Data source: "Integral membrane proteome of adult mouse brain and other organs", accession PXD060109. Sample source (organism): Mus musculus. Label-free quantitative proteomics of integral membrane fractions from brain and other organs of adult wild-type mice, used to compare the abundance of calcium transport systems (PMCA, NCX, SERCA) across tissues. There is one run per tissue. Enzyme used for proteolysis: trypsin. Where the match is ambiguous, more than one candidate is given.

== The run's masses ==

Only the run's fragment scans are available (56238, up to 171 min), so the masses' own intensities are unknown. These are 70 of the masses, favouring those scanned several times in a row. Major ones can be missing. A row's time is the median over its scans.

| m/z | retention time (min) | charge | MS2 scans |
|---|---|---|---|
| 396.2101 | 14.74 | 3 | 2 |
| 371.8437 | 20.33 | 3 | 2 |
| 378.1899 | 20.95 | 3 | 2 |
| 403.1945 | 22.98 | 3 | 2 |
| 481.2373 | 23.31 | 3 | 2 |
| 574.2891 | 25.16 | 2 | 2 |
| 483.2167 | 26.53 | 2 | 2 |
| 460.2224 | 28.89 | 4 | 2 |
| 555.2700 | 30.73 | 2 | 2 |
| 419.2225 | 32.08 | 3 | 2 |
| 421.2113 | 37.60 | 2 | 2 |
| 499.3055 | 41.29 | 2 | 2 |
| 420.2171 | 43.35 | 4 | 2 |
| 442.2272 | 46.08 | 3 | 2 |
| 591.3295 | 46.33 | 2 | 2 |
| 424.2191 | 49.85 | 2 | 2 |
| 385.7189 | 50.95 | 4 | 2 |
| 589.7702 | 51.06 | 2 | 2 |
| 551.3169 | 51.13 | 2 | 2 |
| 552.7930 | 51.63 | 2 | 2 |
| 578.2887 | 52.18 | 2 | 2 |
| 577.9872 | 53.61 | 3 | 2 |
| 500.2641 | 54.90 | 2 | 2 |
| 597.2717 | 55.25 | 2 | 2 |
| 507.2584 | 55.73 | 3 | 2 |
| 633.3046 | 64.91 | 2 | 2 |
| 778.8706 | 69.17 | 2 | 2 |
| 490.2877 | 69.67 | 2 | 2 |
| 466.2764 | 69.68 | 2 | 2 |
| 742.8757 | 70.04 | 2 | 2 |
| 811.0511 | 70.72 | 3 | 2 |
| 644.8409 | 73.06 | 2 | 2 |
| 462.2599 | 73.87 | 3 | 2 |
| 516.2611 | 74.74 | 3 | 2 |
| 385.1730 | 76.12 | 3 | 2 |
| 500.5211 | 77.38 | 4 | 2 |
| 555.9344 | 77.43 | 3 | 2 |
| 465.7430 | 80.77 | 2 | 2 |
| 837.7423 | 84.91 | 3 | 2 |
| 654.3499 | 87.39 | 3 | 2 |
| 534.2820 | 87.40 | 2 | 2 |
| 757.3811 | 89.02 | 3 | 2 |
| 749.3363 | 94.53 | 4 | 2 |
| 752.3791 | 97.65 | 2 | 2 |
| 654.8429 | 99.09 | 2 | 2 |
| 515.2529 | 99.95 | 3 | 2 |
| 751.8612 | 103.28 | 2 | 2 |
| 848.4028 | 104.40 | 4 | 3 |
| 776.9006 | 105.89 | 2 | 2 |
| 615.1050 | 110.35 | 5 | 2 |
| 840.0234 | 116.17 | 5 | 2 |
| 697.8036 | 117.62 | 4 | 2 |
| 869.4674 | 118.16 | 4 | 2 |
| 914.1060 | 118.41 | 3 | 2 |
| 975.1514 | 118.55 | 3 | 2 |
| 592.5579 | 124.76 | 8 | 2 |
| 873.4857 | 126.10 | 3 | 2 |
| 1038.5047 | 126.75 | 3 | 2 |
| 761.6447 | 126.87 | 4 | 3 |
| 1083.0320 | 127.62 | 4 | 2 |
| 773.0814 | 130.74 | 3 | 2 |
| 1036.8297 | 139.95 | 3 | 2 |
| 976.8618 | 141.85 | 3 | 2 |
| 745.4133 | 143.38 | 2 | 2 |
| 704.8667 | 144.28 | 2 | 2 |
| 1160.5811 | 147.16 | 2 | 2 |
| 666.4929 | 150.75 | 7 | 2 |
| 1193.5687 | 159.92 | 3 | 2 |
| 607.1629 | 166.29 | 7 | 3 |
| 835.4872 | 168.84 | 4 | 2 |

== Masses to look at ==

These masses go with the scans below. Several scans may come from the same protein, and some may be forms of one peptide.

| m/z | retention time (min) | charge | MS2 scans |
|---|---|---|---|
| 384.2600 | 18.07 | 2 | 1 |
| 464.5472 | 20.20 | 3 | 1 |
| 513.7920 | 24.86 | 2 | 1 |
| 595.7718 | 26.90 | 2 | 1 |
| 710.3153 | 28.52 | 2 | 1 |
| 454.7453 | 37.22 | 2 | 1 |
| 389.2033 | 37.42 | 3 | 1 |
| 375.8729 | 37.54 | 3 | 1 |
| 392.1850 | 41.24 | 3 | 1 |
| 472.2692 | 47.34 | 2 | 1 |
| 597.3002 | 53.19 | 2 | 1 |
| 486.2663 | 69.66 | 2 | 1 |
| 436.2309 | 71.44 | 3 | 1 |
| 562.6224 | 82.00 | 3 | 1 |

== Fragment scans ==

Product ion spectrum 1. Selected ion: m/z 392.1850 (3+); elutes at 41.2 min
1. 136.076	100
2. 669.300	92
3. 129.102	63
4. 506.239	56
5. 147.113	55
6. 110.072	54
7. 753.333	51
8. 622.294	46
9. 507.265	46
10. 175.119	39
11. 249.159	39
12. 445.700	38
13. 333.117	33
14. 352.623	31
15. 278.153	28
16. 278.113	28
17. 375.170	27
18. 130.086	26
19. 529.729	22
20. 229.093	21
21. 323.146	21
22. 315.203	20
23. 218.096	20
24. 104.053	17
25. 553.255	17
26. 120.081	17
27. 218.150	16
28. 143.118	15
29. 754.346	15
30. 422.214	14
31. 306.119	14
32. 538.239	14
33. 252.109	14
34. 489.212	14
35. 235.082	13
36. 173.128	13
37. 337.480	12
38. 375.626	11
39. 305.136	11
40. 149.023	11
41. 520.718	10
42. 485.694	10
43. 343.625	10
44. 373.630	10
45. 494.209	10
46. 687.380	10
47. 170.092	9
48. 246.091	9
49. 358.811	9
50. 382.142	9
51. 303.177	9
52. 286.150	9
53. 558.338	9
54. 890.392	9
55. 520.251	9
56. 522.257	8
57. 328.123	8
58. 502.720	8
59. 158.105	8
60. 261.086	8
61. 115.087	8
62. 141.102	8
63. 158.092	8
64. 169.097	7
First choice: VANHMDGFQR, probability 99%
From: Phosphatidylinositol-3-phosphatase SAC1 (Sacm1l, Q9EP69)
Peaks accounted for:
1. 136.076	100 <n/a>
2. 669.300	92 <n/a>
3. 129.102	63 <n/a>
4. 506.239	56 <n/a>
5. 147.113	55 <n/a>
6. 110.072	54 <imm. H>
7. 753.333	51 <y6>
8. 622.294	46 <y5>
9. 507.265	46 <y4>
10. 175.119	39 <y1>
11. 249.159	39 <n/a>
12. 445.700	38 <y7++>
13. 333.117	33 <n/a>
14. 352.623	31 <n/a>
15. 278.153	28 <n/a>
16. 278.113	28 <n/a>
17. 375.170	27 <n/a>
18. 130.086	26 <n/a>
19. 529.729	22 <y9-NH3++>
20. 229.093	21 <n/a>
21. 323.146	21 <ANH internal>
22. 315.203	20 <n/a>
23. 218.096	20 <n/a>
24. 104.053	17 <imm. M>
25. 553.255	17 <b5>
26. 120.081	17 <imm. F>
27. 218.150	16 <n/a>
28. 143.118	15 <a2>
29. 754.346	15 <n/a>
30. 422.214	14 <b4>
31. 306.119	14 <n/a>
32. 538.239	14 <y9++>
33. 252.109	14 <n/a>
34. 489.212	14 <n/a>
35. 235.082	13 <n/a>
36. 173.128	13 <n/a>
37. 337.480	12 <n/a>
38. 375.626	11 <n/a>
39. 305.136	11 <n/a>
40. 149.023	11 <n/a>
41. 520.718	10 <n/a>
42. 485.694	10 <n/a>
43. 343.625	10 <n/a>
44. 373.630	10 <n/a>
45. 494.209	10 <y8-NH3++>
46. 687.380	10 <n/a>
47. 170.092	9 <n/a>
48. 246.091	9 <n/a>
49. 358.811	9 <n/a>
50. 382.142	9 <n/a>
51. 303.177	9 <y2>
52. 286.150	9 <y2-NH3>
53. 558.338	9 <n/a>
54. 890.392	9 <y7>
55. 520.251	9 <n/a>
56. 522.257	8 <n/a>
57. 328.123	8 <n/a>
58. 502.720	8 <y8++>
59. 158.105	8 <n/a>
60. 261.086	8 <n/a>
61. 115.087	8 <n/a>
62. 141.102	8 <n/a>
63. 158.092	8 <y1-NH3>
64. 169.097	7 <n/a>

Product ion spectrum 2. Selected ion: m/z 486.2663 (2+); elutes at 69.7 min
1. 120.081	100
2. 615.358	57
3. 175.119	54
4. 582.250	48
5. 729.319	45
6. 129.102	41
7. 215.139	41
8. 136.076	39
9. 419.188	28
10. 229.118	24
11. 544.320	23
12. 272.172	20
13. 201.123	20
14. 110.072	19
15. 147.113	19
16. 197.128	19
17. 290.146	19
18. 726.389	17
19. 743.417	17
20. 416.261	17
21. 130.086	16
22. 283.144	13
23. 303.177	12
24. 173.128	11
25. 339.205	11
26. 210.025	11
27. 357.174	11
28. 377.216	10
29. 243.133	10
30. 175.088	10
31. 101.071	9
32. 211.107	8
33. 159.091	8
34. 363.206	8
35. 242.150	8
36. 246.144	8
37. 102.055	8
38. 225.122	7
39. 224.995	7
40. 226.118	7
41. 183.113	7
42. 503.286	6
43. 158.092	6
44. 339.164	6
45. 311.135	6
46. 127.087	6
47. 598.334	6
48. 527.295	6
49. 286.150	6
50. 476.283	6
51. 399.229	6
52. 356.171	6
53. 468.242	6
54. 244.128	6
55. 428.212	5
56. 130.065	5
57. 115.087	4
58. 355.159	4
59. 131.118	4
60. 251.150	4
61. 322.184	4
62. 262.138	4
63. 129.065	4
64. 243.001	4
First choice: [Formyl]-SLQAQLQR, probability 75% or S[Formyl]LQAQLQR, probability 15%
The doubt is over which residue is modified.
From: Phosphatidylinositol-3-phosphatase SAC1 (Sacm1l, Q9EP69)
Peaks accounted for, assuming the first:
1. 120.081	100 <n/a>
2. 615.358	57 <y5>
3. 175.119	54 <y1>
4. 582.250	48 <n/a>
5. 729.319	45 <n/a>
6. 129.102	41 <n/a>
7. 215.139	41 <n/a>
8. 136.076	39 <n/a>
9. 419.188	28 <n/a>
10. 229.118	24 <b2>
11. 544.320	23 <y4>
12. 272.172	20 <n/a>
13. 201.123	20 <a2>
14. 110.072	19 <n/a>
15. 147.113	19 <n/a>
16. 197.128	19 <n/a>
17. 290.146	19 <n/a>
18. 726.389	17 <y6-NH3>
19. 743.417	17 <y6>
20. 416.261	17 <y3>
21. 130.086	16 <n/a>
22. 283.144	13 <n/a>
23. 303.177	12 <y2>
24. 173.128	11 <n/a>
25. 339.205	11 <n/a>
26. 210.025	11 <n/a>
27. 357.174	11 <b3>
28. 377.216	10 <n/a>
29. 243.133	10 <n/a>
30. 175.088	10 <n/a>
31. 101.071	9 <imm. Q>
32. 211.107	8 <b2-H2O>
33. 159.091	8 <n/a>
34. 363.206	8 <n/a>
35. 242.150	8 <n/a>
36. 246.144	8 <n/a>
37. 102.055	8 <n/a>
38. 225.122	7 <n/a>
39. 224.995	7 <n/a>
40. 226.118	7 <n/a>
41. 183.113	7 <n/a>
42. 503.286	6 <n/a>
43. 158.092	6 <y1-NH3>
44. 339.164	6 <b3-H2O>
45. 311.135	6 <n/a>
46. 127.087	6 <n/a>
47. 598.334	6 <y5-NH3>
48. 527.295	6 <y4-NH3>
49. 286.150	6 <y2-NH3>
50. 476.283	6 <n/a>
51. 399.229	6 <n/a>
52. 356.171	6 <n/a>
53. 468.242	6 <n/a>
54. 244.128	6 <n/a>
55. 428.212	5 <b4>
56. 130.065	5 <n/a>
57. 115.087	4 <n/a>
58. 355.159	4 <n/a>
59. 131.118	4 <n/a>
60. 251.150	4 <n/a>
61. 322.184	4 <n/a>
62. 262.138	4 <n/a>
63. 129.065	4 <n/a>
64. 243.001	4 <n/a>

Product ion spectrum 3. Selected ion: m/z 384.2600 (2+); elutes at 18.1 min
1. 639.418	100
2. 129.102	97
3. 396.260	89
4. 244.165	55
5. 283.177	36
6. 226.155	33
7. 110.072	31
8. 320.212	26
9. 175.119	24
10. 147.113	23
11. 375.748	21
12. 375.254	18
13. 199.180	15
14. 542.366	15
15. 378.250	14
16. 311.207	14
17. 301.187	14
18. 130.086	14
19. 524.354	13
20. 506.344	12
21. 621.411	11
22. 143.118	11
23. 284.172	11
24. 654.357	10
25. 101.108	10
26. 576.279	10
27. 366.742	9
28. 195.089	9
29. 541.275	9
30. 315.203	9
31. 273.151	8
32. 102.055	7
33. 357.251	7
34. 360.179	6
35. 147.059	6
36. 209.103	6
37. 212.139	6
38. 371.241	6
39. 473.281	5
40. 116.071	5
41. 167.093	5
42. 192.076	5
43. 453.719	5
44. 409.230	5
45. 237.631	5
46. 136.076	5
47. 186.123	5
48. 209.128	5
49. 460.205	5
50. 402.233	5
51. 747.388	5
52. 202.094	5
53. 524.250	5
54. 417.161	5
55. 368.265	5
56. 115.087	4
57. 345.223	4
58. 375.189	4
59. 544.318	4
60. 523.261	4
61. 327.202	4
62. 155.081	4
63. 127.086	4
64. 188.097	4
First choice: KIPGKPK, probability 45% or KPIGKPK, probability 10%
Two adjacent residues could be the other way round.
From: Spermatogenesis-associated protein 31F1B (Spata31f1b, C0HKD1), if the peptide is right
Peaks accounted for, assuming the first:
1. 639.418	100 <y6>
2. 129.102	97 <y1-H2O>
3. 396.260	89 <b4>
4. 244.165	55 <y2>
5. 283.177	36 <PGK internal>
6. 226.155	33 <y2-H2O>
7. 110.072	31 <n/a>
8. 320.212	26 <y6++>
9. 175.119	24 <n/a>
10. 147.113	23 <y1>
11. 375.748	21 <parent-NH3++>
12. 375.254	18 <parent-H2O++>
13. 199.180	15 <n/a>
14. 542.366	15 <n/a>
15. 378.250	14 <b4-H2O>
16. 311.207	14 <b6++>
17. 301.187	14 <n/a>
18. 130.086	14 <y1-NH3>
19. 524.354	13 <b5>
20. 506.344	12 <b5-H2O>
21. 621.411	11 <b6>
22. 143.118	11 <n/a>
23. 284.172	11 <n/a>
24. 654.357	10 <n/a>
25. 101.108	10 <a1>
26. 576.279	10 <n/a>
27. 366.742	9 <n/a>
28. 195.089	9 <n/a>
29. 541.275	9 <n/a>
30. 315.203	9 <n/a>
31. 273.151	8 <n/a>
32. 102.055	7 <n/a>
33. 357.251	7 <n/a>
34. 360.179	6 <n/a>
35. 147.059	6 <n/a>
36. 209.103	6 <n/a>
37. 212.139	6 <n/a>
38. 371.241	6 <n/a>
39. 473.281	5 <n/a>
40. 116.071	5 <n/a>
41. 167.093	5 <n/a>
42. 192.076	5 <n/a>
43. 453.719	5 <n/a>
44. 409.230	5 <n/a>
45. 237.631	5 <n/a>
46. 136.076	5 <n/a>
47. 186.123	5 <GK internal>
48. 209.128	5 <n/a>
49. 460.205	5 <n/a>
50. 402.233	5 <n/a>
51. 747.388	5 <n/a>
52. 202.094	5 <n/a>
53. 524.250	5 <n/a>
54. 417.161	5 <n/a>
55. 368.265	5 <a4>
56. 115.087	4 <n/a>
57. 345.223	4 <n/a>
58. 375.189	4 <n/a>
59. 544.318	4 <n/a>
60. 523.261	4 <n/a>
61. 327.202	4 <n/a>
62. 155.081	4 <PG internal>
63. 127.086	4 <PG-CO internal>
64. 188.097	4 <n/a>

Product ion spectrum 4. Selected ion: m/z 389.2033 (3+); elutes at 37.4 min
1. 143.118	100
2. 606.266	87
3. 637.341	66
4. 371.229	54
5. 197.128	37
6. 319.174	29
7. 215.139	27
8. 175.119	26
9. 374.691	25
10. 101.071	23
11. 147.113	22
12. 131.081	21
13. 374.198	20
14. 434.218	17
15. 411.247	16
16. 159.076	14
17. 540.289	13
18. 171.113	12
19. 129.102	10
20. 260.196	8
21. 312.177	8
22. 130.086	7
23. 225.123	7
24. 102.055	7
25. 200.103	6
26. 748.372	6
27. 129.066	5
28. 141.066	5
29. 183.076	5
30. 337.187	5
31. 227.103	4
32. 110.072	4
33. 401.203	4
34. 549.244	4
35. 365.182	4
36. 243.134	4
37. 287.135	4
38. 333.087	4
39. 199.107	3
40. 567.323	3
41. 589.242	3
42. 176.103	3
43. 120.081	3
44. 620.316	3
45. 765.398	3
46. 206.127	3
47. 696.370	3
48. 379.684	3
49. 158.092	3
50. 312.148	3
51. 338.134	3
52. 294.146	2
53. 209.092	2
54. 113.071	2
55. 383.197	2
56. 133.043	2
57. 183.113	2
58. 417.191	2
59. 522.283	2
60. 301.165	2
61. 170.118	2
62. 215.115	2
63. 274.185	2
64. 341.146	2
First choice: ELSAQPEVHR, probability 99%
From: Phosphatidylinositol-3-phosphatase SAC1 (Sacm1l, Q9EP69)
Peaks accounted for:
1. 143.118	100 <n/a>
2. 606.266	87 <n/a>
3. 637.341	66 <y5>
4. 371.229	54 <n/a>
5. 197.128	37 <n/a>
6. 319.174	29 <y5++>
7. 215.139	27 <a2>
8. 175.119	26 <y1>
9. 374.691	25 <y6-NH3++>
10. 101.071	23 <imm. Q>
11. 147.113	22 <n/a>
12. 131.081	21 <n/a>
13. 374.198	20 <y6-H2O++>
14. 434.218	17 <n/a>
15. 411.247	16 <y3>
16. 159.076	14 <n/a>
17. 540.289	13 <y4>
18. 171.113	12 <n/a>
19. 129.102	10 <n/a>
20. 260.196	8 <n/a>
21. 312.177	8 <y2>
22. 130.086	7 <n/a>
23. 225.123	7 <b2-H2O>
24. 102.055	7 <a1>
25. 200.103	6 <n/a>
26. 748.372	6 <y6-NH3>
27. 129.066	5 <n/a>
28. 141.066	5 <n/a>
29. 183.076	5 <n/a>
30. 337.187	5 <n/a>
31. 227.103	4 <n/a>
32. 110.072	4 <imm. H>
33. 401.203	4 <b4>
34. 549.244	4 <n/a>
35. 365.182	4 <n/a>
36. 243.134	4 <b2>
37. 287.135	4 <SAQ internal>
38. 333.087	4 <n/a>
39. 199.107	3 <n/a>
40. 567.323	3 <n/a>
41. 589.242	3 <n/a>
42. 176.103	3 <n/a>
43. 120.081	3 <n/a>
44. 620.316	3 <y5-NH3>
45. 765.398	3 <y6>
46. 206.127	3 <y3++>
47. 696.370	3 <n/a>
48. 379.684	3 <n/a>
49. 158.092	3 <y1-NH3>
50. 312.148	3 <n/a>
51. 338.134	3 <n/a>
52. 294.146	2 <n/a>
53. 209.092	2 <n/a>
54. 113.071	2 <n/a>
55. 383.197	2 <n/a>
56. 133.043	2 <n/a>
57. 183.113	2 <n/a>
58. 417.191	2 <n/a>
59. 522.283	2 <y4-H2O>
60. 301.165	2 <n/a>
61. 170.118	2 <n/a>
62. 215.115	2 <n/a>
63. 274.185	2 <n/a>
64. 341.146	2 <n/a>

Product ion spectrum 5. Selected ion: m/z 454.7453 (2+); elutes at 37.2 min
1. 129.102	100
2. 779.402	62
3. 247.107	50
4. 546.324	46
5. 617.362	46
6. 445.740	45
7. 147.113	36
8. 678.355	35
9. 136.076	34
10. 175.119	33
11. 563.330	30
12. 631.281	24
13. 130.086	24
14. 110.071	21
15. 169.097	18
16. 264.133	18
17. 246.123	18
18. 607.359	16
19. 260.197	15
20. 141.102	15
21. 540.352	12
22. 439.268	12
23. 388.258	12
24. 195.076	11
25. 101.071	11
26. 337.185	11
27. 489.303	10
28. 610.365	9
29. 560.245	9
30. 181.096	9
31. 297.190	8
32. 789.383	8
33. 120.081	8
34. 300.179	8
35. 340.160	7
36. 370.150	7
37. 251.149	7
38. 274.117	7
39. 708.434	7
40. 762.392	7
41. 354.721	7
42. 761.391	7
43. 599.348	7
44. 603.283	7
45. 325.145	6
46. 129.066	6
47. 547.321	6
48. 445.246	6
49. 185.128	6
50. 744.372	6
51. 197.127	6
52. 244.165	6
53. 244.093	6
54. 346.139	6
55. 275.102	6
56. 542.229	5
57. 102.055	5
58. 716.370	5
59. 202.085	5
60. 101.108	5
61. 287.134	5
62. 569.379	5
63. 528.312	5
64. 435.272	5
First choice: QYAGTGALK, probability 99%
From: Phosphatidylinositol-3-phosphatase SAC1 (Sacm1l, Q9EP69)
Peaks accounted for:
1. 129.102	100 <y1-H2O>
2. 779.402	62 <n/a>
3. 247.107	50 <n/a>
4. 546.324	46 <y6>
5. 617.362	46 <y7>
6. 445.740	45 <parent-H2O++>
7. 147.113	36 <y1>
8. 678.355	35 <n/a>
9. 136.076	34 <imm. Y>
10. 175.119	33 <n/a>
11. 563.330	30 <n/a>
12. 631.281	24 <b7-H2O>
13. 130.086	24 <y1-NH3>
14. 110.071	21 <n/a>
15. 169.097	18 <n/a>
16. 264.133	18 <a2>
17. 246.123	18 <n/a>
18. 607.359	16 <n/a>
19. 260.197	15 <y2>
20. 141.102	15 <n/a>
21. 540.352	12 <n/a>
22. 439.268	12 <n/a>
23. 388.258	12 <y4>
24. 195.076	11 <n/a>
25. 101.071	11 <a1>
26. 337.185	11 <n/a>
27. 489.303	10 <y5>
28. 610.365	9 <n/a>
29. 560.245	9 <b6-H2O>
30. 181.096	9 <n/a>
31. 297.190	8 <n/a>
32. 789.383	8 <n/a>
33. 120.081	8 <n/a>
34. 300.179	8 <y7-H2O++>
35. 340.160	7 <n/a>
36. 370.150	7 <n/a>
37. 251.149	7 <n/a>
38. 274.117	7 <b2-H2O>
39. 708.434	7 <n/a>
40. 762.392	7 <n/a>
41. 354.721	7 <n/a>
42. 761.391	7 <n/a>
43. 599.348	7 <y7-H2O>
44. 603.283	7 <n/a>
45. 325.145	6 <n/a>
46. 129.066	6 <n/a>
47. 547.321	6 <n/a>
48. 445.246	6 <n/a>
49. 185.128	6 <n/a>
50. 744.372	6 <b8-H2O>
51. 197.127	6 <n/a>
52. 244.165	6 <n/a>
53. 244.093	6 <n/a>
54. 346.139	6 <b3-NH3>
55. 275.102	6 <b2-NH3>
56. 542.229	5 <n/a>
57. 102.055	5 <n/a>
58. 716.370	5 <n/a>
59. 202.085	5 <n/a>
60. 101.108	5 <imm. K>
61. 287.134	5 <AGTG internal>
62. 569.379	5 <n/a>
63. 528.312	5 <y6-H2O>
64. 435.272	5 <n/a>
Probably co-isolated: KTDQFLR (2+, m/z 454.25): 175.12 (y1), 435.27 (y3), 563.33 (y4), 678.36 (y5), 779.40 (y6)

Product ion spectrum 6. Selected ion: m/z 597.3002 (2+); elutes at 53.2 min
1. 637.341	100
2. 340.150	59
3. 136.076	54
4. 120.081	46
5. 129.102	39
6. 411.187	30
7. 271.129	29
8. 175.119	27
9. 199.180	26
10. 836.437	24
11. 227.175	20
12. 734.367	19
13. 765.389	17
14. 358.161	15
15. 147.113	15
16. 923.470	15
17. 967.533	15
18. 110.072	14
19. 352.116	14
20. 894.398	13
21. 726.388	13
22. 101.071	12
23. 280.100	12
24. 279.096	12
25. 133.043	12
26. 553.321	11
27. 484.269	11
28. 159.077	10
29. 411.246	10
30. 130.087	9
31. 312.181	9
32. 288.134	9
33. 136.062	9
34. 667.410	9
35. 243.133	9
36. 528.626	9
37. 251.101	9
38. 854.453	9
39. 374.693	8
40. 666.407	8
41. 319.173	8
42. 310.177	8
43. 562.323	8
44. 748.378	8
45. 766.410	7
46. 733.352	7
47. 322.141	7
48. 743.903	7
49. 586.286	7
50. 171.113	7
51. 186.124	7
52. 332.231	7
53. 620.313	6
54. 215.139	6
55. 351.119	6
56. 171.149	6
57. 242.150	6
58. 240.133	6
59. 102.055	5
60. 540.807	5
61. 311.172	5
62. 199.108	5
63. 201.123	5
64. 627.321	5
Relative to scan 4, this peptide measures about 28.00 Da heavier. The peaks in common include that scan's y1, y2, y3, y5, y5++ and y6. Moved by the same mass: that scan's b2 to 271.13.
First choice: [Formyl]-ELSAQPEVHR, probability 85%
From: Phosphatidylinositol-3-phosphatase SAC1 (Sacm1l, Q9EP69)
Peaks accounted for:
1. 637.341	100 <y5>
2. 340.150	59 <b3-H2O>
3. 136.076	54 <n/a>
4. 120.081	46 <n/a>
5. 129.102	39 <n/a>
6. 411.187	30 <b4-H2O>
7. 271.129	29 <b2>
8. 175.119	27 <y1>
9. 199.180	26 <n/a>
10. 836.437	24 <y7>
11. 227.175	20 <n/a>
12. 734.367	19 <n/a>
13. 765.389	17 <y6>
14. 358.161	15 <b3>
15. 147.113	15 <n/a>
16. 923.470	15 <y8>
17. 967.533	15 <n/a>
18. 110.072	14 <imm. H>
19. 352.116	14 <n/a>
20. 894.398	13 <n/a>
21. 726.388	13 <n/a>
22. 101.071	12 <imm. Q>
23. 280.100	12 <n/a>
24. 279.096	12 <n/a>
25. 133.043	12 <n/a>
26. 553.321	11 <n/a>
27. 484.269	11 <n/a>
28. 159.077	10 <SA internal>
29. 411.246	10 <y3>
30. 130.087	9 <n/a>
31. 312.181	9 <y2>
32. 288.134	9 <n/a>
33. 136.062	9 <n/a>
34. 667.410	9 <n/a>
35. 243.133	9 <a2>
36. 528.626	9 <n/a>
37. 251.101	9 <n/a>
38. 854.453	9 <n/a>
39. 374.693	8 <y6-NH3++>
40. 666.407	8 <n/a>
41. 319.173	8 <y5++>
42. 310.177	8 <n/a>
43. 562.323	8 <n/a>
44. 748.378	8 <y6-NH3>
45. 766.410	7 <n/a>
46. 733.352	7 <n/a>
47. 322.141	7 <n/a>
48. 743.903	7 <n/a>
49. 586.286	7 <n/a>
50. 171.113	7 <n/a>
51. 186.124	7 <n/a>
52. 332.231	7 <n/a>
53. 620.313	6 <y5-NH3>
54. 215.139	6 <n/a>
55. 351.119	6 <n/a>
56. 171.149	6 <n/a>
57. 242.150	6 <n/a>
58. 240.133	6 <n/a>
59. 102.055	5 <imm. E>
60. 540.807	5 <n/a>
61. 311.172	5 <n/a>
62. 199.108	5 <n/a>
63. 201.123	5 <LS internal>
64. 627.321	5 <n/a>

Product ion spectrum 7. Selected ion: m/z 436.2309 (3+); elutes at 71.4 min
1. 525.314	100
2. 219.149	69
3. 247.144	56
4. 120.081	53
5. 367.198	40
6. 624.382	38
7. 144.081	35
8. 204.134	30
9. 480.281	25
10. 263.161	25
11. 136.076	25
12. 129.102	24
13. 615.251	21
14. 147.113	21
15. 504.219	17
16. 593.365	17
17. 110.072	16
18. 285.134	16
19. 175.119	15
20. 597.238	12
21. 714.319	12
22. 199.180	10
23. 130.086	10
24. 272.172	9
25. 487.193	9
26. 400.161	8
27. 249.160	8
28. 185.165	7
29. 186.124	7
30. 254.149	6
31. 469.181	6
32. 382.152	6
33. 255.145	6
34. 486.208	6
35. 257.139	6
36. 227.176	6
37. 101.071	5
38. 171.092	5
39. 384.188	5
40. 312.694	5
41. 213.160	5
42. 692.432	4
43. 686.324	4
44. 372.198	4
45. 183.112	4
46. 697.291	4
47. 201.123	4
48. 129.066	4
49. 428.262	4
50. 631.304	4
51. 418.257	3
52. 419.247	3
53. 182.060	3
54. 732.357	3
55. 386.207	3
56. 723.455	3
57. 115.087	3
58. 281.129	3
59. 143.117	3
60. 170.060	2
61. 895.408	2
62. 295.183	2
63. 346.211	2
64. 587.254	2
First choice: HFDSQVIIYGK, probability 99%
From: Phosphatidylinositol-3-phosphatase SAC1 (Sacm1l, Q9EP69)
Peaks accounted for:
1. 525.314	100 <n/a>
2. 219.149	69 <n/a>
3. 247.144	56 <n/a>
4. 120.081	53 <imm. F>
5. 367.198	40 <y3>
6. 624.382	38 <n/a>
7. 144.081	35 <n/a>
8. 204.134	30 <y2>
9. 480.281	25 <y4>
10. 263.161	25 <n/a>
11. 136.076	25 <imm. Y>
12. 129.102	24 <y1-H2O>
13. 615.251	21 <b5>
14. 147.113	21 <y1>
15. 504.219	17 <n/a>
16. 593.365	17 <y5>
17. 110.072	16 <imm. H>
18. 285.134	16 <b2>
19. 175.119	15 <n/a>
20. 597.238	12 <b5-H2O>
21. 714.319	12 <b6>
22. 199.180	10 <n/a>
23. 130.086	10 <y1-NH3>
24. 272.172	9 <n/a>
25. 487.193	9 <b4>
26. 400.161	8 <b3>
27. 249.160	8 <n/a>
28. 185.165	7 <n/a>
29. 186.124	7 <y2-H2O>
30. 254.149	6 <n/a>
31. 469.181	6 <b4-H2O>
32. 382.152	6 <b3-H2O>
33. 255.145	6 <n/a>
34. 486.208	6 <n/a>
35. 257.139	6 <a2>
36. 227.176	6 <n/a>
37. 101.071	5 <imm. Q>
38. 171.092	5 <n/a>
39. 384.188	5 <n/a>
40. 312.694	5 <n/a>
41. 213.160	5 <n/a>
42. 692.432	4 <y6>
43. 686.324	4 <a6>
44. 372.198	4 <n/a>
45. 183.112	4 <n/a>
46. 697.291	4 <b6-NH3>
47. 201.123	4 <n/a>
48. 129.066	4 <n/a>
49. 428.262	4 <n/a>
50. 631.304	4 <n/a>
51. 418.257	3 <n/a>
52. 419.247	3 <n/a>
53. 182.060	3 <n/a>
54. 732.357	3 <n/a>
55. 386.207	3 <n/a>
56. 723.455	3 <n/a>
57. 115.087	3 <n/a>
58. 281.129	3 <n/a>
59. 143.117	3 <n/a>
60. 170.060	2 <n/a>
61. 895.408	2 <n/a>
62. 295.183	2 <n/a>
63. 346.211	2 <n/a>
64. 587.254	2 <a5>

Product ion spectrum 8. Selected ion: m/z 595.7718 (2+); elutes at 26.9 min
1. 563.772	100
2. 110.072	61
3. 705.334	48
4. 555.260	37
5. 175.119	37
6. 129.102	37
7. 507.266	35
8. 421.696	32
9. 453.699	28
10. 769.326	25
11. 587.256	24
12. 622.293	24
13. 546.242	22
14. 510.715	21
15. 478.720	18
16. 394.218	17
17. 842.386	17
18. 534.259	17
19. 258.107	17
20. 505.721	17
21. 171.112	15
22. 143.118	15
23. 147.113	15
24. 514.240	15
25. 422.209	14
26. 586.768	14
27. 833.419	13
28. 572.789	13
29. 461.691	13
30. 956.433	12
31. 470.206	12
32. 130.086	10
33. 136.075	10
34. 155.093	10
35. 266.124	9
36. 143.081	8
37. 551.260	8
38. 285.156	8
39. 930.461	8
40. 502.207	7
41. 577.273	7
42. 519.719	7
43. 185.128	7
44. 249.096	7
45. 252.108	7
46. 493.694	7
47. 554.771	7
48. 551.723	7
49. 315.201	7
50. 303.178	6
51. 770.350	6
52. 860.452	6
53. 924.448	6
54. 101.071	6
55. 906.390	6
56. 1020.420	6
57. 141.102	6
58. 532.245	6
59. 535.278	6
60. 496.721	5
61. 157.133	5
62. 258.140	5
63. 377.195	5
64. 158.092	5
Compared with scan 1, this peptide measures about 16.00 Da heavier. The peaks in common include that scan's b4, y1, y2, y4 and y5. Moved by the same mass, divided by the ion's charge: scan 1's y6 to 769.33, y7 to 906.39, y7++ to 453.70, y8++ to 510.72, y9++ to 546.24.
First choice: VANHM[Oxidation]DGFQR, probability 99%
From: Phosphatidylinositol-3-phosphatase SAC1 (Sacm1l, Q9EP69)
Peaks accounted for:
1. 563.772	100 <parent-CH4SO++>
2. 110.072	61 <imm. H>
3. 705.334	48 <y6-CH4SO>
4. 555.260	37 <n/a>
5. 175.119	37 <y1>
6. 129.102	37 <n/a>
7. 507.266	35 <y4>
8. 421.696	32 <y7-CH4SO++>
9. 453.699	28 <y7++>
10. 769.326	25 <y6>
11. 587.256	24 <parent-NH3++>
12. 622.293	24 <y5>
13. 546.242	22 <y9++>
14. 510.715	21 <y8++>
15. 478.720	18 <y8-CH4SO++>
16. 394.218	17 <a4>
17. 842.386	17 <y7-CH4SO>
18. 534.259	17 <n/a>
19. 258.107	17 <n/a>
20. 505.721	17 <n/a>
21. 171.112	15 <b2>
22. 143.118	15 <a2>
23. 147.113	15 <n/a>
24. 514.240	15 <y9-CH4SO++>
25. 422.209	14 <b4>
26. 586.768	14 <parent-H2O++>
27. 833.419	13 <n/a>
28. 572.789	13 <n/a>
29. 461.691	13 <n/a>
30. 956.433	12 <y8-CH4SO>
31. 470.206	12 <n/a>
32. 130.086	10 <n/a>
33. 136.075	10 <n/a>
34. 155.093	10 <n/a>
35. 266.124	9 <n/a>
36. 143.081	8 <n/a>
37. 551.260	8 <n/a>
38. 285.156	8 <b3>
39. 930.461	8 <n/a>
40. 502.207	7 <y8-NH3++>
41. 577.273	7 <n/a>
42. 519.719	7 <n/a>
43. 185.128	7 <n/a>
44. 249.096	7 <n/a>
45. 252.108	7 <n/a>
46. 493.694	7 <n/a>
47. 554.771	7 <n/a>
48. 551.723	7 <n/a>
49. 315.201	7 <n/a>
50. 303.178	6 <y2>
51. 770.350	6 <n/a>
52. 860.452	6 <n/a>
53. 924.448	6 <n/a>
54. 101.071	6 <imm. Q>
55. 906.390	6 <y7>
56. 1020.420	6 <y8>
57. 141.102	6 <n/a>
58. 532.245	6 <n/a>
59. 535.278	6 <n/a>
60. 496.721	5 <n/a>
61. 157.133	5 <n/a>
62. 258.140	5 <n/a>
63. 377.195	5 <n/a>
64. 158.092	5 <y1-NH3>

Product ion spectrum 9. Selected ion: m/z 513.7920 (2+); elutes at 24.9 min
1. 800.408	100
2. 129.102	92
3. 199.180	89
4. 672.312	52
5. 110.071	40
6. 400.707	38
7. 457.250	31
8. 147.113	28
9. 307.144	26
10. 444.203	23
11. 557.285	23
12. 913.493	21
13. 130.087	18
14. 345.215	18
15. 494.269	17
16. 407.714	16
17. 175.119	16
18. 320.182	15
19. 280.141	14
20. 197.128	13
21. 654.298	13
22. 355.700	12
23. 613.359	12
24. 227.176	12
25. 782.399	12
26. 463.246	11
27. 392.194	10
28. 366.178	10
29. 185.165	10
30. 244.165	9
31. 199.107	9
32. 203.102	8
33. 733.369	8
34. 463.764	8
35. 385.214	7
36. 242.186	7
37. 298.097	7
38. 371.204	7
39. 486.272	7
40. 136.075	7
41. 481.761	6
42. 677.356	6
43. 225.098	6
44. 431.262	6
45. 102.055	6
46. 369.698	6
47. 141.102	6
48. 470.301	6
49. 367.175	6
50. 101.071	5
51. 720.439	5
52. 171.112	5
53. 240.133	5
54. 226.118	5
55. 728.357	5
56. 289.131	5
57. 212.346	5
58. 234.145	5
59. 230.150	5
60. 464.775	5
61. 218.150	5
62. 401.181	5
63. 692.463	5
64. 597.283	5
First choice: IIKDIHC[Carbamidomethyl]K, probability 99%
From: Caveolin-3 (Cav3, P51637)
Peaks accounted for:
1. 800.408	100 <y6>
2. 129.102	92 <y1-H2O>
3. 199.180	89 <a2>
4. 672.312	52 <y5>
5. 110.071	40 <imm. H>
6. 400.707	38 <y6++>
7. 457.250	31 <y7++>
8. 147.113	28 <y1>
9. 307.144	26 <y2>
10. 444.203	23 <y3>
11. 557.285	23 <y4>
12. 913.493	21 <y7>
13. 130.087	18 <y1-NH3>
14. 345.215	18 <n/a>
15. 494.269	17 <KDIH internal>
16. 407.714	16 <n/a>
17. 175.119	16 <n/a>
18. 320.182	15 <n/a>
19. 280.141	14 <n/a>
20. 197.128	13 <n/a>
21. 654.298	13 <y5-H2O>
22. 355.700	12 <n/a>
23. 613.359	12 <n/a>
24. 227.176	12 <b2>
25. 782.399	12 <y6-H2O>
26. 463.246	11 <n/a>
27. 392.194	10 <y6-NH3++>
28. 366.178	10 <DIH internal>
29. 185.165	10 <n/a>
30. 244.165	9 <n/a>
31. 199.107	9 <n/a>
32. 203.102	8 <n/a>
33. 733.369	8 <n/a>
34. 463.764	8 <n/a>
35. 385.214	7 <n/a>
36. 242.186	7 <IK internal>
37. 298.097	7 <HC[Carbamidomethyl] internal>
38. 371.204	7 <n/a>
39. 486.272	7 <n/a>
40. 136.075	7 <n/a>
41. 481.761	6 <n/a>
42. 677.356	6 <n/a>
43. 225.098	6 <n/a>
44. 431.262	6 <n/a>
45. 102.055	6 <n/a>
46. 369.698	6 <n/a>
47. 141.102	6 <n/a>
48. 470.301	6 <b4>
49. 367.175	6 <n/a>
50. 101.071	5 <n/a>
51. 720.439	5 <b6>
52. 171.112	5 <n/a>
53. 240.133	5 <n/a>
54. 226.118	5 <n/a>
55. 728.357	5 <n/a>
56. 289.131	5 <y2-H2O>
57. 212.346	5 <n/a>
58. 234.145	5 <n/a>
59. 230.150	5 <n/a>
60. 464.775	5 <n/a>
61. 218.150	5 <n/a>
62. 401.181	5 <n/a>
63. 692.463	5 <n/a>
64. 597.283	5 <n/a>

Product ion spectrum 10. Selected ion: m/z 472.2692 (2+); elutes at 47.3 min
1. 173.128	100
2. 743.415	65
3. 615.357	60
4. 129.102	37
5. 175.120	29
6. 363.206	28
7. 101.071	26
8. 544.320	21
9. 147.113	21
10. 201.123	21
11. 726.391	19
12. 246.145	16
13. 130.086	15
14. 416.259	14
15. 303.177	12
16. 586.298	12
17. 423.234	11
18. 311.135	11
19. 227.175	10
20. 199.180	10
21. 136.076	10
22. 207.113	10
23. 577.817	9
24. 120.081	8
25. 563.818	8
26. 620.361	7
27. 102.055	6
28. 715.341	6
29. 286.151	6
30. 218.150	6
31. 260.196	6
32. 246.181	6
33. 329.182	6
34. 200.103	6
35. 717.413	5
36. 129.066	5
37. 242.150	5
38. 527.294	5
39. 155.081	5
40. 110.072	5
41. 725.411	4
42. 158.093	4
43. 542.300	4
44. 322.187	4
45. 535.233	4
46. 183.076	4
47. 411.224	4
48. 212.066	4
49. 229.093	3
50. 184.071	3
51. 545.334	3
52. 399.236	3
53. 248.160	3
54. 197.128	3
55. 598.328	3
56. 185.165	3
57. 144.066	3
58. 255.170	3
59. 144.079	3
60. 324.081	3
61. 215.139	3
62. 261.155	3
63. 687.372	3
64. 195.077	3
First choice: SLQAQLQR, probability 99%
From: Phosphatidylinositol-3-phosphatase SAC1 (Sacm1l, Q9EP69)
Peaks accounted for:
1. 173.128	100 <a2>
2. 743.415	65 <y6>
3. 615.357	60 <y5>
4. 129.102	37 <n/a>
5. 175.120	29 <y1>
6. 363.206	28 <n/a>
7. 101.071	26 <imm. Q>
8. 544.320	21 <y4>
9. 147.113	21 <n/a>
10. 201.123	21 <b2>
11. 726.391	19 <y6-NH3>
12. 246.145	16 <n/a>
13. 130.086	15 <n/a>
14. 416.259	14 <y3>
15. 303.177	12 <y2>
16. 586.298	12 <n/a>
17. 423.234	11 <n/a>
18. 311.135	11 <n/a>
19. 227.175	10 <n/a>
20. 199.180	10 <n/a>
21. 136.076	10 <n/a>
22. 207.113	10 <n/a>
23. 577.817	9 <n/a>
24. 120.081	8 <n/a>
25. 563.818	8 <n/a>
26. 620.361	7 <n/a>
27. 102.055	6 <n/a>
28. 715.341	6 <n/a>
29. 286.151	6 <y2-NH3>
30. 218.150	6 <n/a>
31. 260.196	6 <n/a>
32. 246.181	6 <n/a>
33. 329.182	6 <b3>
34. 200.103	6 <QA internal>
35. 717.413	5 <n/a>
36. 129.066	5 <n/a>
37. 242.150	5 <LQ internal>
38. 527.294	5 <y4-NH3>
39. 155.081	5 <n/a>
40. 110.072	5 <n/a>
41. 725.411	4 <n/a>
42. 158.093	4 <y1-NH3>
43. 542.300	4 <n/a>
44. 322.187	4 <n/a>
45. 535.233	4 <n/a>
46. 183.076	4 <n/a>
47. 411.224	4 <n/a>
48. 212.066	4 <n/a>
49. 229.093	3 <n/a>
50. 184.071	3 <n/a>
51. 545.334	3 <n/a>
52. 399.236	3 <y3-NH3>
53. 248.160	3 <n/a>
54. 197.128	3 <n/a>
55. 598.328	3 <y5-NH3>
56. 185.165	3 <n/a>
57. 144.066	3 <n/a>
58. 255.170	3 <n/a>
59. 144.079	3 <n/a>
60. 324.081	3 <n/a>
61. 215.139	3 <n/a>
62. 261.155	3 <n/a>
63. 687.372	3 <n/a>
64. 195.077	3 <n/a>

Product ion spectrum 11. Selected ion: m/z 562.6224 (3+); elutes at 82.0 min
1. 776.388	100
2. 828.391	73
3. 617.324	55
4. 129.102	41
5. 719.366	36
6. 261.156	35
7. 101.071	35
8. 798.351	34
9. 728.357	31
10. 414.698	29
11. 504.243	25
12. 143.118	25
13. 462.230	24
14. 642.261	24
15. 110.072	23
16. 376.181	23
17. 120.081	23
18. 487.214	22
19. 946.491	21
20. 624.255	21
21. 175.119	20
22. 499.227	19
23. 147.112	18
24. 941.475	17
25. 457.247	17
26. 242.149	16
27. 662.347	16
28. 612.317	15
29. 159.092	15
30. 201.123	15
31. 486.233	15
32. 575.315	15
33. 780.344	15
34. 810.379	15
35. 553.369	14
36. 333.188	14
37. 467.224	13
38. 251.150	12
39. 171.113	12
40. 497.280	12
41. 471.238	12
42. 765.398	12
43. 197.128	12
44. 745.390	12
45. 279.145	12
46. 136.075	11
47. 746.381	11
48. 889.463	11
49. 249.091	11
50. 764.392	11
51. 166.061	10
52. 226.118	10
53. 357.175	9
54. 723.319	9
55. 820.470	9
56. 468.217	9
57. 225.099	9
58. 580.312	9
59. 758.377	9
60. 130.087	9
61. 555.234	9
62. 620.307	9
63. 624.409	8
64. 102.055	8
First choice: TM[Oxidation]LHLTDIQLQDNK, probability 99%
From: Phosphatidylinositol-3-phosphatase SAC1 (Sacm1l, Q9EP69)
Peaks accounted for:
1. 776.388	100 <n/a>
2. 828.391	73 <b7>
3. 617.324	55 <y5>
4. 129.102	41 <y1-H2O>
5. 719.366	36 <n/a>
6. 261.156	35 <y2>
7. 101.071	35 <imm. Q>
8. 798.351	34 <n/a>
9. 728.357	31 <y6-NH3>
10. 414.698	29 <b7++>
11. 504.243	25 <y4>
12. 143.118	25 <n/a>
13. 462.230	24 <b8-H2O++>
14. 642.261	24 <n/a>
15. 110.072	23 <imm. H>
16. 376.181	23 <y3>
17. 120.081	23 <n/a>
18. 487.214	22 <y4-NH3>
19. 946.491	21 <n/a>
20. 624.255	21 <n/a>
21. 175.119	20 <n/a>
22. 499.227	19 <b4>
23. 147.112	18 <y1>
24. 941.475	17 <b8>
25. 457.247	17 <n/a>
26. 242.149	16 <n/a>
27. 662.347	16 <n/a>
28. 612.317	15 <b5>
29. 159.092	15 <n/a>
30. 201.123	15 <n/a>
31. 486.233	15 <y4-H2O>
32. 575.315	15 <n/a>
33. 780.344	15 <n/a>
34. 810.379	15 <b7-H2O>
35. 553.369	14 <n/a>
36. 333.188	14 <n/a>
37. 467.224	13 <HLTD internal>
38. 251.150	12 <n/a>
39. 171.113	12 <n/a>
40. 497.280	12 <n/a>
41. 471.238	12 <b8++>
42. 765.398	12 <n/a>
43. 197.128	12 <n/a>
44. 745.390	12 <y6>
45. 279.145	12 <n/a>
46. 136.075	11 <n/a>
47. 746.381	11 <n/a>
48. 889.463	11 <n/a>
49. 249.091	11 <b2>
50. 764.392	11 <b7-CH4SO>
51. 166.061	10 <n/a>
52. 226.118	10 <n/a>
53. 357.175	9 <DIQ internal>
54. 723.319	9 <n/a>
55. 820.470	9 <n/a>
56. 468.217	9 <n/a>
57. 225.099	9 <n/a>
58. 580.312	9 <n/a>
59. 758.377	9 <n/a>
60. 130.087	9 <y1-NH3>
61. 555.234	9 <n/a>
62. 620.307	9 <n/a>
63. 624.409	8 <n/a>
64. 102.055	8 <n/a>
Probably co-isolated: HSSWGSVGLGGSLEASR (3+, m/z 562.95): 175.12 (y1), 225.10 (b2), 333.19 (y3), 555.23 (b5), 575.32 (y5), 642.26 (b6), 662.35 (y6), 719.37 (y7), 776.39 (y8), 798.35 (b8), 946.49 (y10)

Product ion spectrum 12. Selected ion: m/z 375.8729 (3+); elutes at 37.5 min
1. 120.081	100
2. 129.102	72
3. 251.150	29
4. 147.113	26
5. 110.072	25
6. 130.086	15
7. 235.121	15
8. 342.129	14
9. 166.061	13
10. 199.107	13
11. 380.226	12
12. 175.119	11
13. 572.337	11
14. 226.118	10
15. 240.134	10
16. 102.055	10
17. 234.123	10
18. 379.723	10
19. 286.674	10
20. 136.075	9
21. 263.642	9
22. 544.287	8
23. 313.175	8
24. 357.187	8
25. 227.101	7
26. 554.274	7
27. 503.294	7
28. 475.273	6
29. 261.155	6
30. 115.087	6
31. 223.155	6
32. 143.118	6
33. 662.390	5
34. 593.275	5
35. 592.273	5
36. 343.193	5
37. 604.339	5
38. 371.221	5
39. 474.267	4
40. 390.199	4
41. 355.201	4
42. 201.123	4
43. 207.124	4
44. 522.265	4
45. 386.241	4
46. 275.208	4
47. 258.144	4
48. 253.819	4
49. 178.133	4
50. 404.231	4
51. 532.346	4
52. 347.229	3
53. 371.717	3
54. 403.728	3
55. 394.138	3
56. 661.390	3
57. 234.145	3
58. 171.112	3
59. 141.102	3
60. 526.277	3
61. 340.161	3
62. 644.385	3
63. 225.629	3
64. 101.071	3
First choice: [Formyl]-YKPHPQISK, probability 80%
From: Phosphatidylinositol-3-phosphatase SAC1 (Sacm1l, Q9EP69), if the peptide is right
Peaks accounted for:
1. 120.081	100 <n/a>
2. 129.102	72 <y1-H2O>
3. 251.150	29 <n/a>
4. 147.113	26 <y1>
5. 110.072	25 <imm. H>
6. 130.086	15 <y1-NH3>
7. 235.121	15 <n/a>
8. 342.129	14 <n/a>
9. 166.061	13 <n/a>
10. 199.107	13 <n/a>
11. 380.226	12 <n/a>
12. 175.119	11 <n/a>
13. 572.337	11 <y5>
14. 226.118	10 <n/a>
15. 240.134	10 <n/a>
16. 102.055	10 <n/a>
17. 234.123	10 <n/a>
18. 379.723	10 <n/a>
19. 286.674	10 <y5++>
20. 136.075	9 <imm. Y>
21. 263.642	9 <n/a>
22. 544.287	8 <n/a>
23. 313.175	8 <n/a>
24. 357.187	8 <n/a>
25. 227.101	7 <n/a>
26. 554.274	7 <b4>
27. 503.294	7 <n/a>
28. 475.273	6 <n/a>
29. 261.155	6 <n/a>
30. 115.087	6 <n/a>
31. 223.155	6 <n/a>
32. 143.118	6 <n/a>
33. 662.390	5 <n/a>
34. 593.275	5 <n/a>
35. 592.273	5 <n/a>
36. 343.193	5 <n/a>
37. 604.339	5 <n/a>
38. 371.221	5 <n/a>
39. 474.267	4 <n/a>
40. 390.199	4 <b6++>
41. 355.201	4 <y6++>
42. 201.123	4 <n/a>
43. 207.124	4 <n/a>
44. 522.265	4 <n/a>
45. 386.241	4 <n/a>
46. 275.208	4 <n/a>
47. 258.144	4 <n/a>
48. 253.819	4 <n/a>
49. 178.133	4 <n/a>
50. 404.231	4 <n/a>
51. 532.346	4 <n/a>
52. 347.229	3 <y3>
53. 371.717	3 <n/a>
54. 403.728	3 <y7++>
55. 394.138	3 <n/a>
56. 661.390	3 <n/a>
57. 234.145	3 <y2>
58. 171.112	3 <n/a>
59. 141.102	3 <n/a>
60. 526.277	3 <a4>
61. 340.161	3 <n/a>
62. 644.385	3 <n/a>
63. 225.629	3 <n/a>
64. 101.071	3 <imm. Q>

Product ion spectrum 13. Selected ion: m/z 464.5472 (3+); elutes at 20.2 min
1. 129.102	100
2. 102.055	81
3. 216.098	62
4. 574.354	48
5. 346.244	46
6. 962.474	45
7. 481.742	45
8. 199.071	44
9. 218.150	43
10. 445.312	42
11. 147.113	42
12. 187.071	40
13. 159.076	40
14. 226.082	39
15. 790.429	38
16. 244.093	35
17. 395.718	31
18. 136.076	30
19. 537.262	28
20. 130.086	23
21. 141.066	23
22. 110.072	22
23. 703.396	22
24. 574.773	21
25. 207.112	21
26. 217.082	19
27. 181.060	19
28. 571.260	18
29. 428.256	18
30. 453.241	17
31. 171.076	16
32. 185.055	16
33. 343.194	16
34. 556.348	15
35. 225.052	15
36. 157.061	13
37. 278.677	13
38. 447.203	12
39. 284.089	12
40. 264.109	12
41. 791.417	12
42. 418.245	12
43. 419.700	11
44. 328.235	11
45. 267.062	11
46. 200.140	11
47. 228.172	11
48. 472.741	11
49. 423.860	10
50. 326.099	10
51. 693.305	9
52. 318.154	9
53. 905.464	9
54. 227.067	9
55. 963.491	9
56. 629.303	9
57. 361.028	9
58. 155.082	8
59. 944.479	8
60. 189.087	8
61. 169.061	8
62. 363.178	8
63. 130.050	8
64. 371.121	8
First choice: NEGEGDSEEVKAK, probability 99%
From: CAAX prenyl protease 1 homolog (Zmpste24, Q80W54)
Peaks accounted for:
1. 129.102	100 <y1-H2O>
2. 102.055	81 <imm. E>
3. 216.098	62 <a2>
4. 574.354	48 <y5>
5. 346.244	46 <y3>
6. 962.474	45 <y9>
7. 481.742	45 <y9++>
8. 199.071	44 <SE-H2O internal>
9. 218.150	43 <y2>
10. 445.312	42 <y4>
11. 147.113	42 <y1>
12. 187.071	40 <EG internal>
13. 159.076	40 <EG-CO internal>
14. 226.082	39 <b2-H2O>
15. 790.429	38 <y7>
16. 244.093	35 <b2>
17. 395.718	31 <y7++>
18. 136.076	30 <n/a>
19. 537.262	28 <y10-H2O++>
20. 130.086	23 <y1-NH3>
21. 141.066	23 <n/a>
22. 110.072	22 <n/a>
23. 703.396	22 <y6>
24. 574.773	21 <y11++>
25. 207.112	21 <n/a>
26. 217.082	19 <SE internal>
27. 181.060	19 <n/a>
28. 571.260	18 <n/a>
29. 428.256	18 <n/a>
30. 453.241	17 <n/a>
31. 171.076	16 <n/a>
32. 185.055	16 <n/a>
33. 343.194	16 <y6-H2O++>
34. 556.348	15 <y5-H2O>
35. 225.052	15 <n/a>
36. 157.061	13 <n/a>
37. 278.677	13 <y5-H2O++>
38. 447.203	12 <n/a>
39. 284.089	12 <b3-NH3>
40. 264.109	12 <n/a>
41. 791.417	12 <n/a>
42. 418.245	12 <n/a>
43. 419.700	11 <n/a>
44. 328.235	11 <y3-H2O>
45. 267.062	11 <n/a>
46. 200.140	11 <y2-H2O>
47. 228.172	11 <VK internal>
48. 472.741	11 <y9-H2O++>
49. 423.860	10 <n/a>
50. 326.099	10 <n/a>
51. 693.305	9 <n/a>
52. 318.154	9 <n/a>
53. 905.464	9 <y8>
54. 227.067	9 <b2-NH3>
55. 963.491	9 <n/a>
56. 629.303	9 <n/a>
57. 361.028	9 <n/a>
58. 155.082	8 <n/a>
59. 944.479	8 <n/a>
60. 189.087	8 <SE-CO internal>
61. 169.061	8 <EG-H2O internal>
62. 363.178	8 <n/a>
63. 130.050	8 <n/a>
64. 371.121	8 <n/a>

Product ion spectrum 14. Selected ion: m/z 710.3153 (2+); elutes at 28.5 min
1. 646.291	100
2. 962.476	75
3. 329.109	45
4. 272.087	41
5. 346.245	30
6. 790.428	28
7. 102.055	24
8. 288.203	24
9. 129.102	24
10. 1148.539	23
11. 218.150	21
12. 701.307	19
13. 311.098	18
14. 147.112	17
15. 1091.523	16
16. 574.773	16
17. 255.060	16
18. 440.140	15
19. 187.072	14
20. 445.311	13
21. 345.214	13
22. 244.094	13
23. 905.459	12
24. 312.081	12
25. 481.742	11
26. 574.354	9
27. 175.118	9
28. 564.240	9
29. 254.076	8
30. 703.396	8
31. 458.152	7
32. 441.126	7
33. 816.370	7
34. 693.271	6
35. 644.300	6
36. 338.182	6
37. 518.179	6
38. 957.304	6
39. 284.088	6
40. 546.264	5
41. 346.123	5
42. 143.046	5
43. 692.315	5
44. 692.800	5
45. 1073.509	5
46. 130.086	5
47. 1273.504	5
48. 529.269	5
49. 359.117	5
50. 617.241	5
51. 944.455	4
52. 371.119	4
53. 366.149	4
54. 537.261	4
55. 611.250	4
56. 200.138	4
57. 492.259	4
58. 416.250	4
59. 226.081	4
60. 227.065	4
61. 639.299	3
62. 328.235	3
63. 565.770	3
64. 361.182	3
Compared with scan 13, the neutral mass is about 28.00 Da heavier. The peaks in common include that scan's y4, y5, y6, y7, y8, y9, y9++ and y11++. Shifted by that mass: that scan's b2 to 272.09.
First choice: [Formyl]-NEGEGDSEEVKAK, probability 50%
From: CAAX prenyl protease 1 homolog (Zmpste24, Q80W54), if the peptide is right
Peaks accounted for:
1. 646.291	100 <n/a>
2. 962.476	75 <y9>
3. 329.109	45 <b3>
4. 272.087	41 <b2>
5. 346.245	30 <y3>
6. 790.428	28 <y7>
7. 102.055	24 <imm. E>
8. 288.203	24 <n/a>
9. 129.102	24 <y1-H2O>
10. 1148.539	23 <y11>
11. 218.150	21 <y2>
12. 701.307	19 <parent-H2O++>
13. 311.098	18 <b3-H2O>
14. 147.112	17 <y1>
15. 1091.523	16 <y10>
16. 574.773	16 <y11++>
17. 255.060	16 <b2-NH3>
18. 440.140	15 <b4-H2O>
19. 187.072	14 <EG internal>
20. 445.311	13 <y4>
21. 345.214	13 <n/a>
22. 244.094	13 <a2>
23. 905.459	12 <y8>
24. 312.081	12 <b3-NH3>
25. 481.742	11 <y9++>
26. 574.354	9 <y5>
27. 175.118	9 <n/a>
28. 564.240	9 <n/a>
29. 254.076	8 <b2-H2O>
30. 703.396	8 <y6>
31. 458.152	7 <b4>
32. 441.126	7 <b4-NH3>
33. 816.370	7 <n/a>
34. 693.271	6 <n/a>
35. 644.300	6 <n/a>
36. 338.182	6 <n/a>
37. 518.179	6 <n/a>
38. 957.304	6 <b9-H2O>
39. 284.088	6 <n/a>
40. 546.264	5 <y10++>
41. 346.123	5 <SEE internal>
42. 143.046	5 <b1>
43. 692.315	5 <n/a>
44. 692.800	5 <n/a>
45. 1073.509	5 <y10-H2O>
46. 130.086	5 <y1-NH3>
47. 1273.504	5 <b12>
48. 529.269	5 <n/a>
49. 359.117	5 <GEGD internal>
50. 617.241	5 <n/a>
51. 944.455	4 <n/a>
52. 371.119	4 <n/a>
53. 366.149	4 <n/a>
54. 537.261	4 <y10-H2O++>
55. 611.250	4 <n/a>
56. 200.138	4 <y2-H2O>
57. 492.259	4 <n/a>
58. 416.250	4 <n/a>
59. 226.081	4 <n/a>
60. 227.065	4 <n/a>
61. 639.299	3 <y12++>
62. 328.235	3 <y3-H2O>
63. 565.770	3 <y11-H2O++>
64. 361.182	3 <n/a>

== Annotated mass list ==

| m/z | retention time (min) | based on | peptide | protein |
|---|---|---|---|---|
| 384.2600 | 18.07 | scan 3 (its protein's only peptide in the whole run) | KIPGKPK (only a guess) | Spata31f1b, if the peptide is right (rests on one peptide) |
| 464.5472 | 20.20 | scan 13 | NEGEGDSEEVKAK | Zmpste24 |
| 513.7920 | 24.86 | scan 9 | IIKDIHC[Carbamidomethyl]K | Cav3 |
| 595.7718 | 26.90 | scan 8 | VANHM[Oxidation]DGFQR | Sacm1l |
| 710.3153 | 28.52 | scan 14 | [Formyl]-NEGEGDSEEVKAK (uncertain) | Zmpste24, if the peptide is right |
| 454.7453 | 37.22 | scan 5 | QYAGTGALK | Sacm1l |
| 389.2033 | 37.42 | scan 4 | ELSAQPEVHR | Sacm1l |
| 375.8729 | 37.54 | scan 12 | [Formyl]-YKPHPQISK (uncertain) | Sacm1l, if the peptide is right |
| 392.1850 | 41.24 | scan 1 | VANHMDGFQR | Sacm1l |
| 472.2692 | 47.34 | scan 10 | SLQAQLQR | Sacm1l |
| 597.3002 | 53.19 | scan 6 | [Formyl]-ELSAQPEVHR | Sacm1l |
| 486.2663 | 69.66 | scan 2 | [Formyl]-SLQAQLQR (site uncertain) | Sacm1l |
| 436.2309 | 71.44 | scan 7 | HFDSQVIIYGK | Sacm1l |
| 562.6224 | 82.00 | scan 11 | TM[Oxidation]LHLTDIQLQDNK | Sacm1l |

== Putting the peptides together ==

- Scans 1, 2, 4, 5, 6, 7, 8, 10 and 11: 6 peptides of Phosphatidylinositol-3-phosphatase SAC1 (Sacm1l, Q9EP69). These scans cover residues 103-116, 175-184, 281-301, 407-414 and 448-456 of its 587 residues. Scan 12 may belong here too.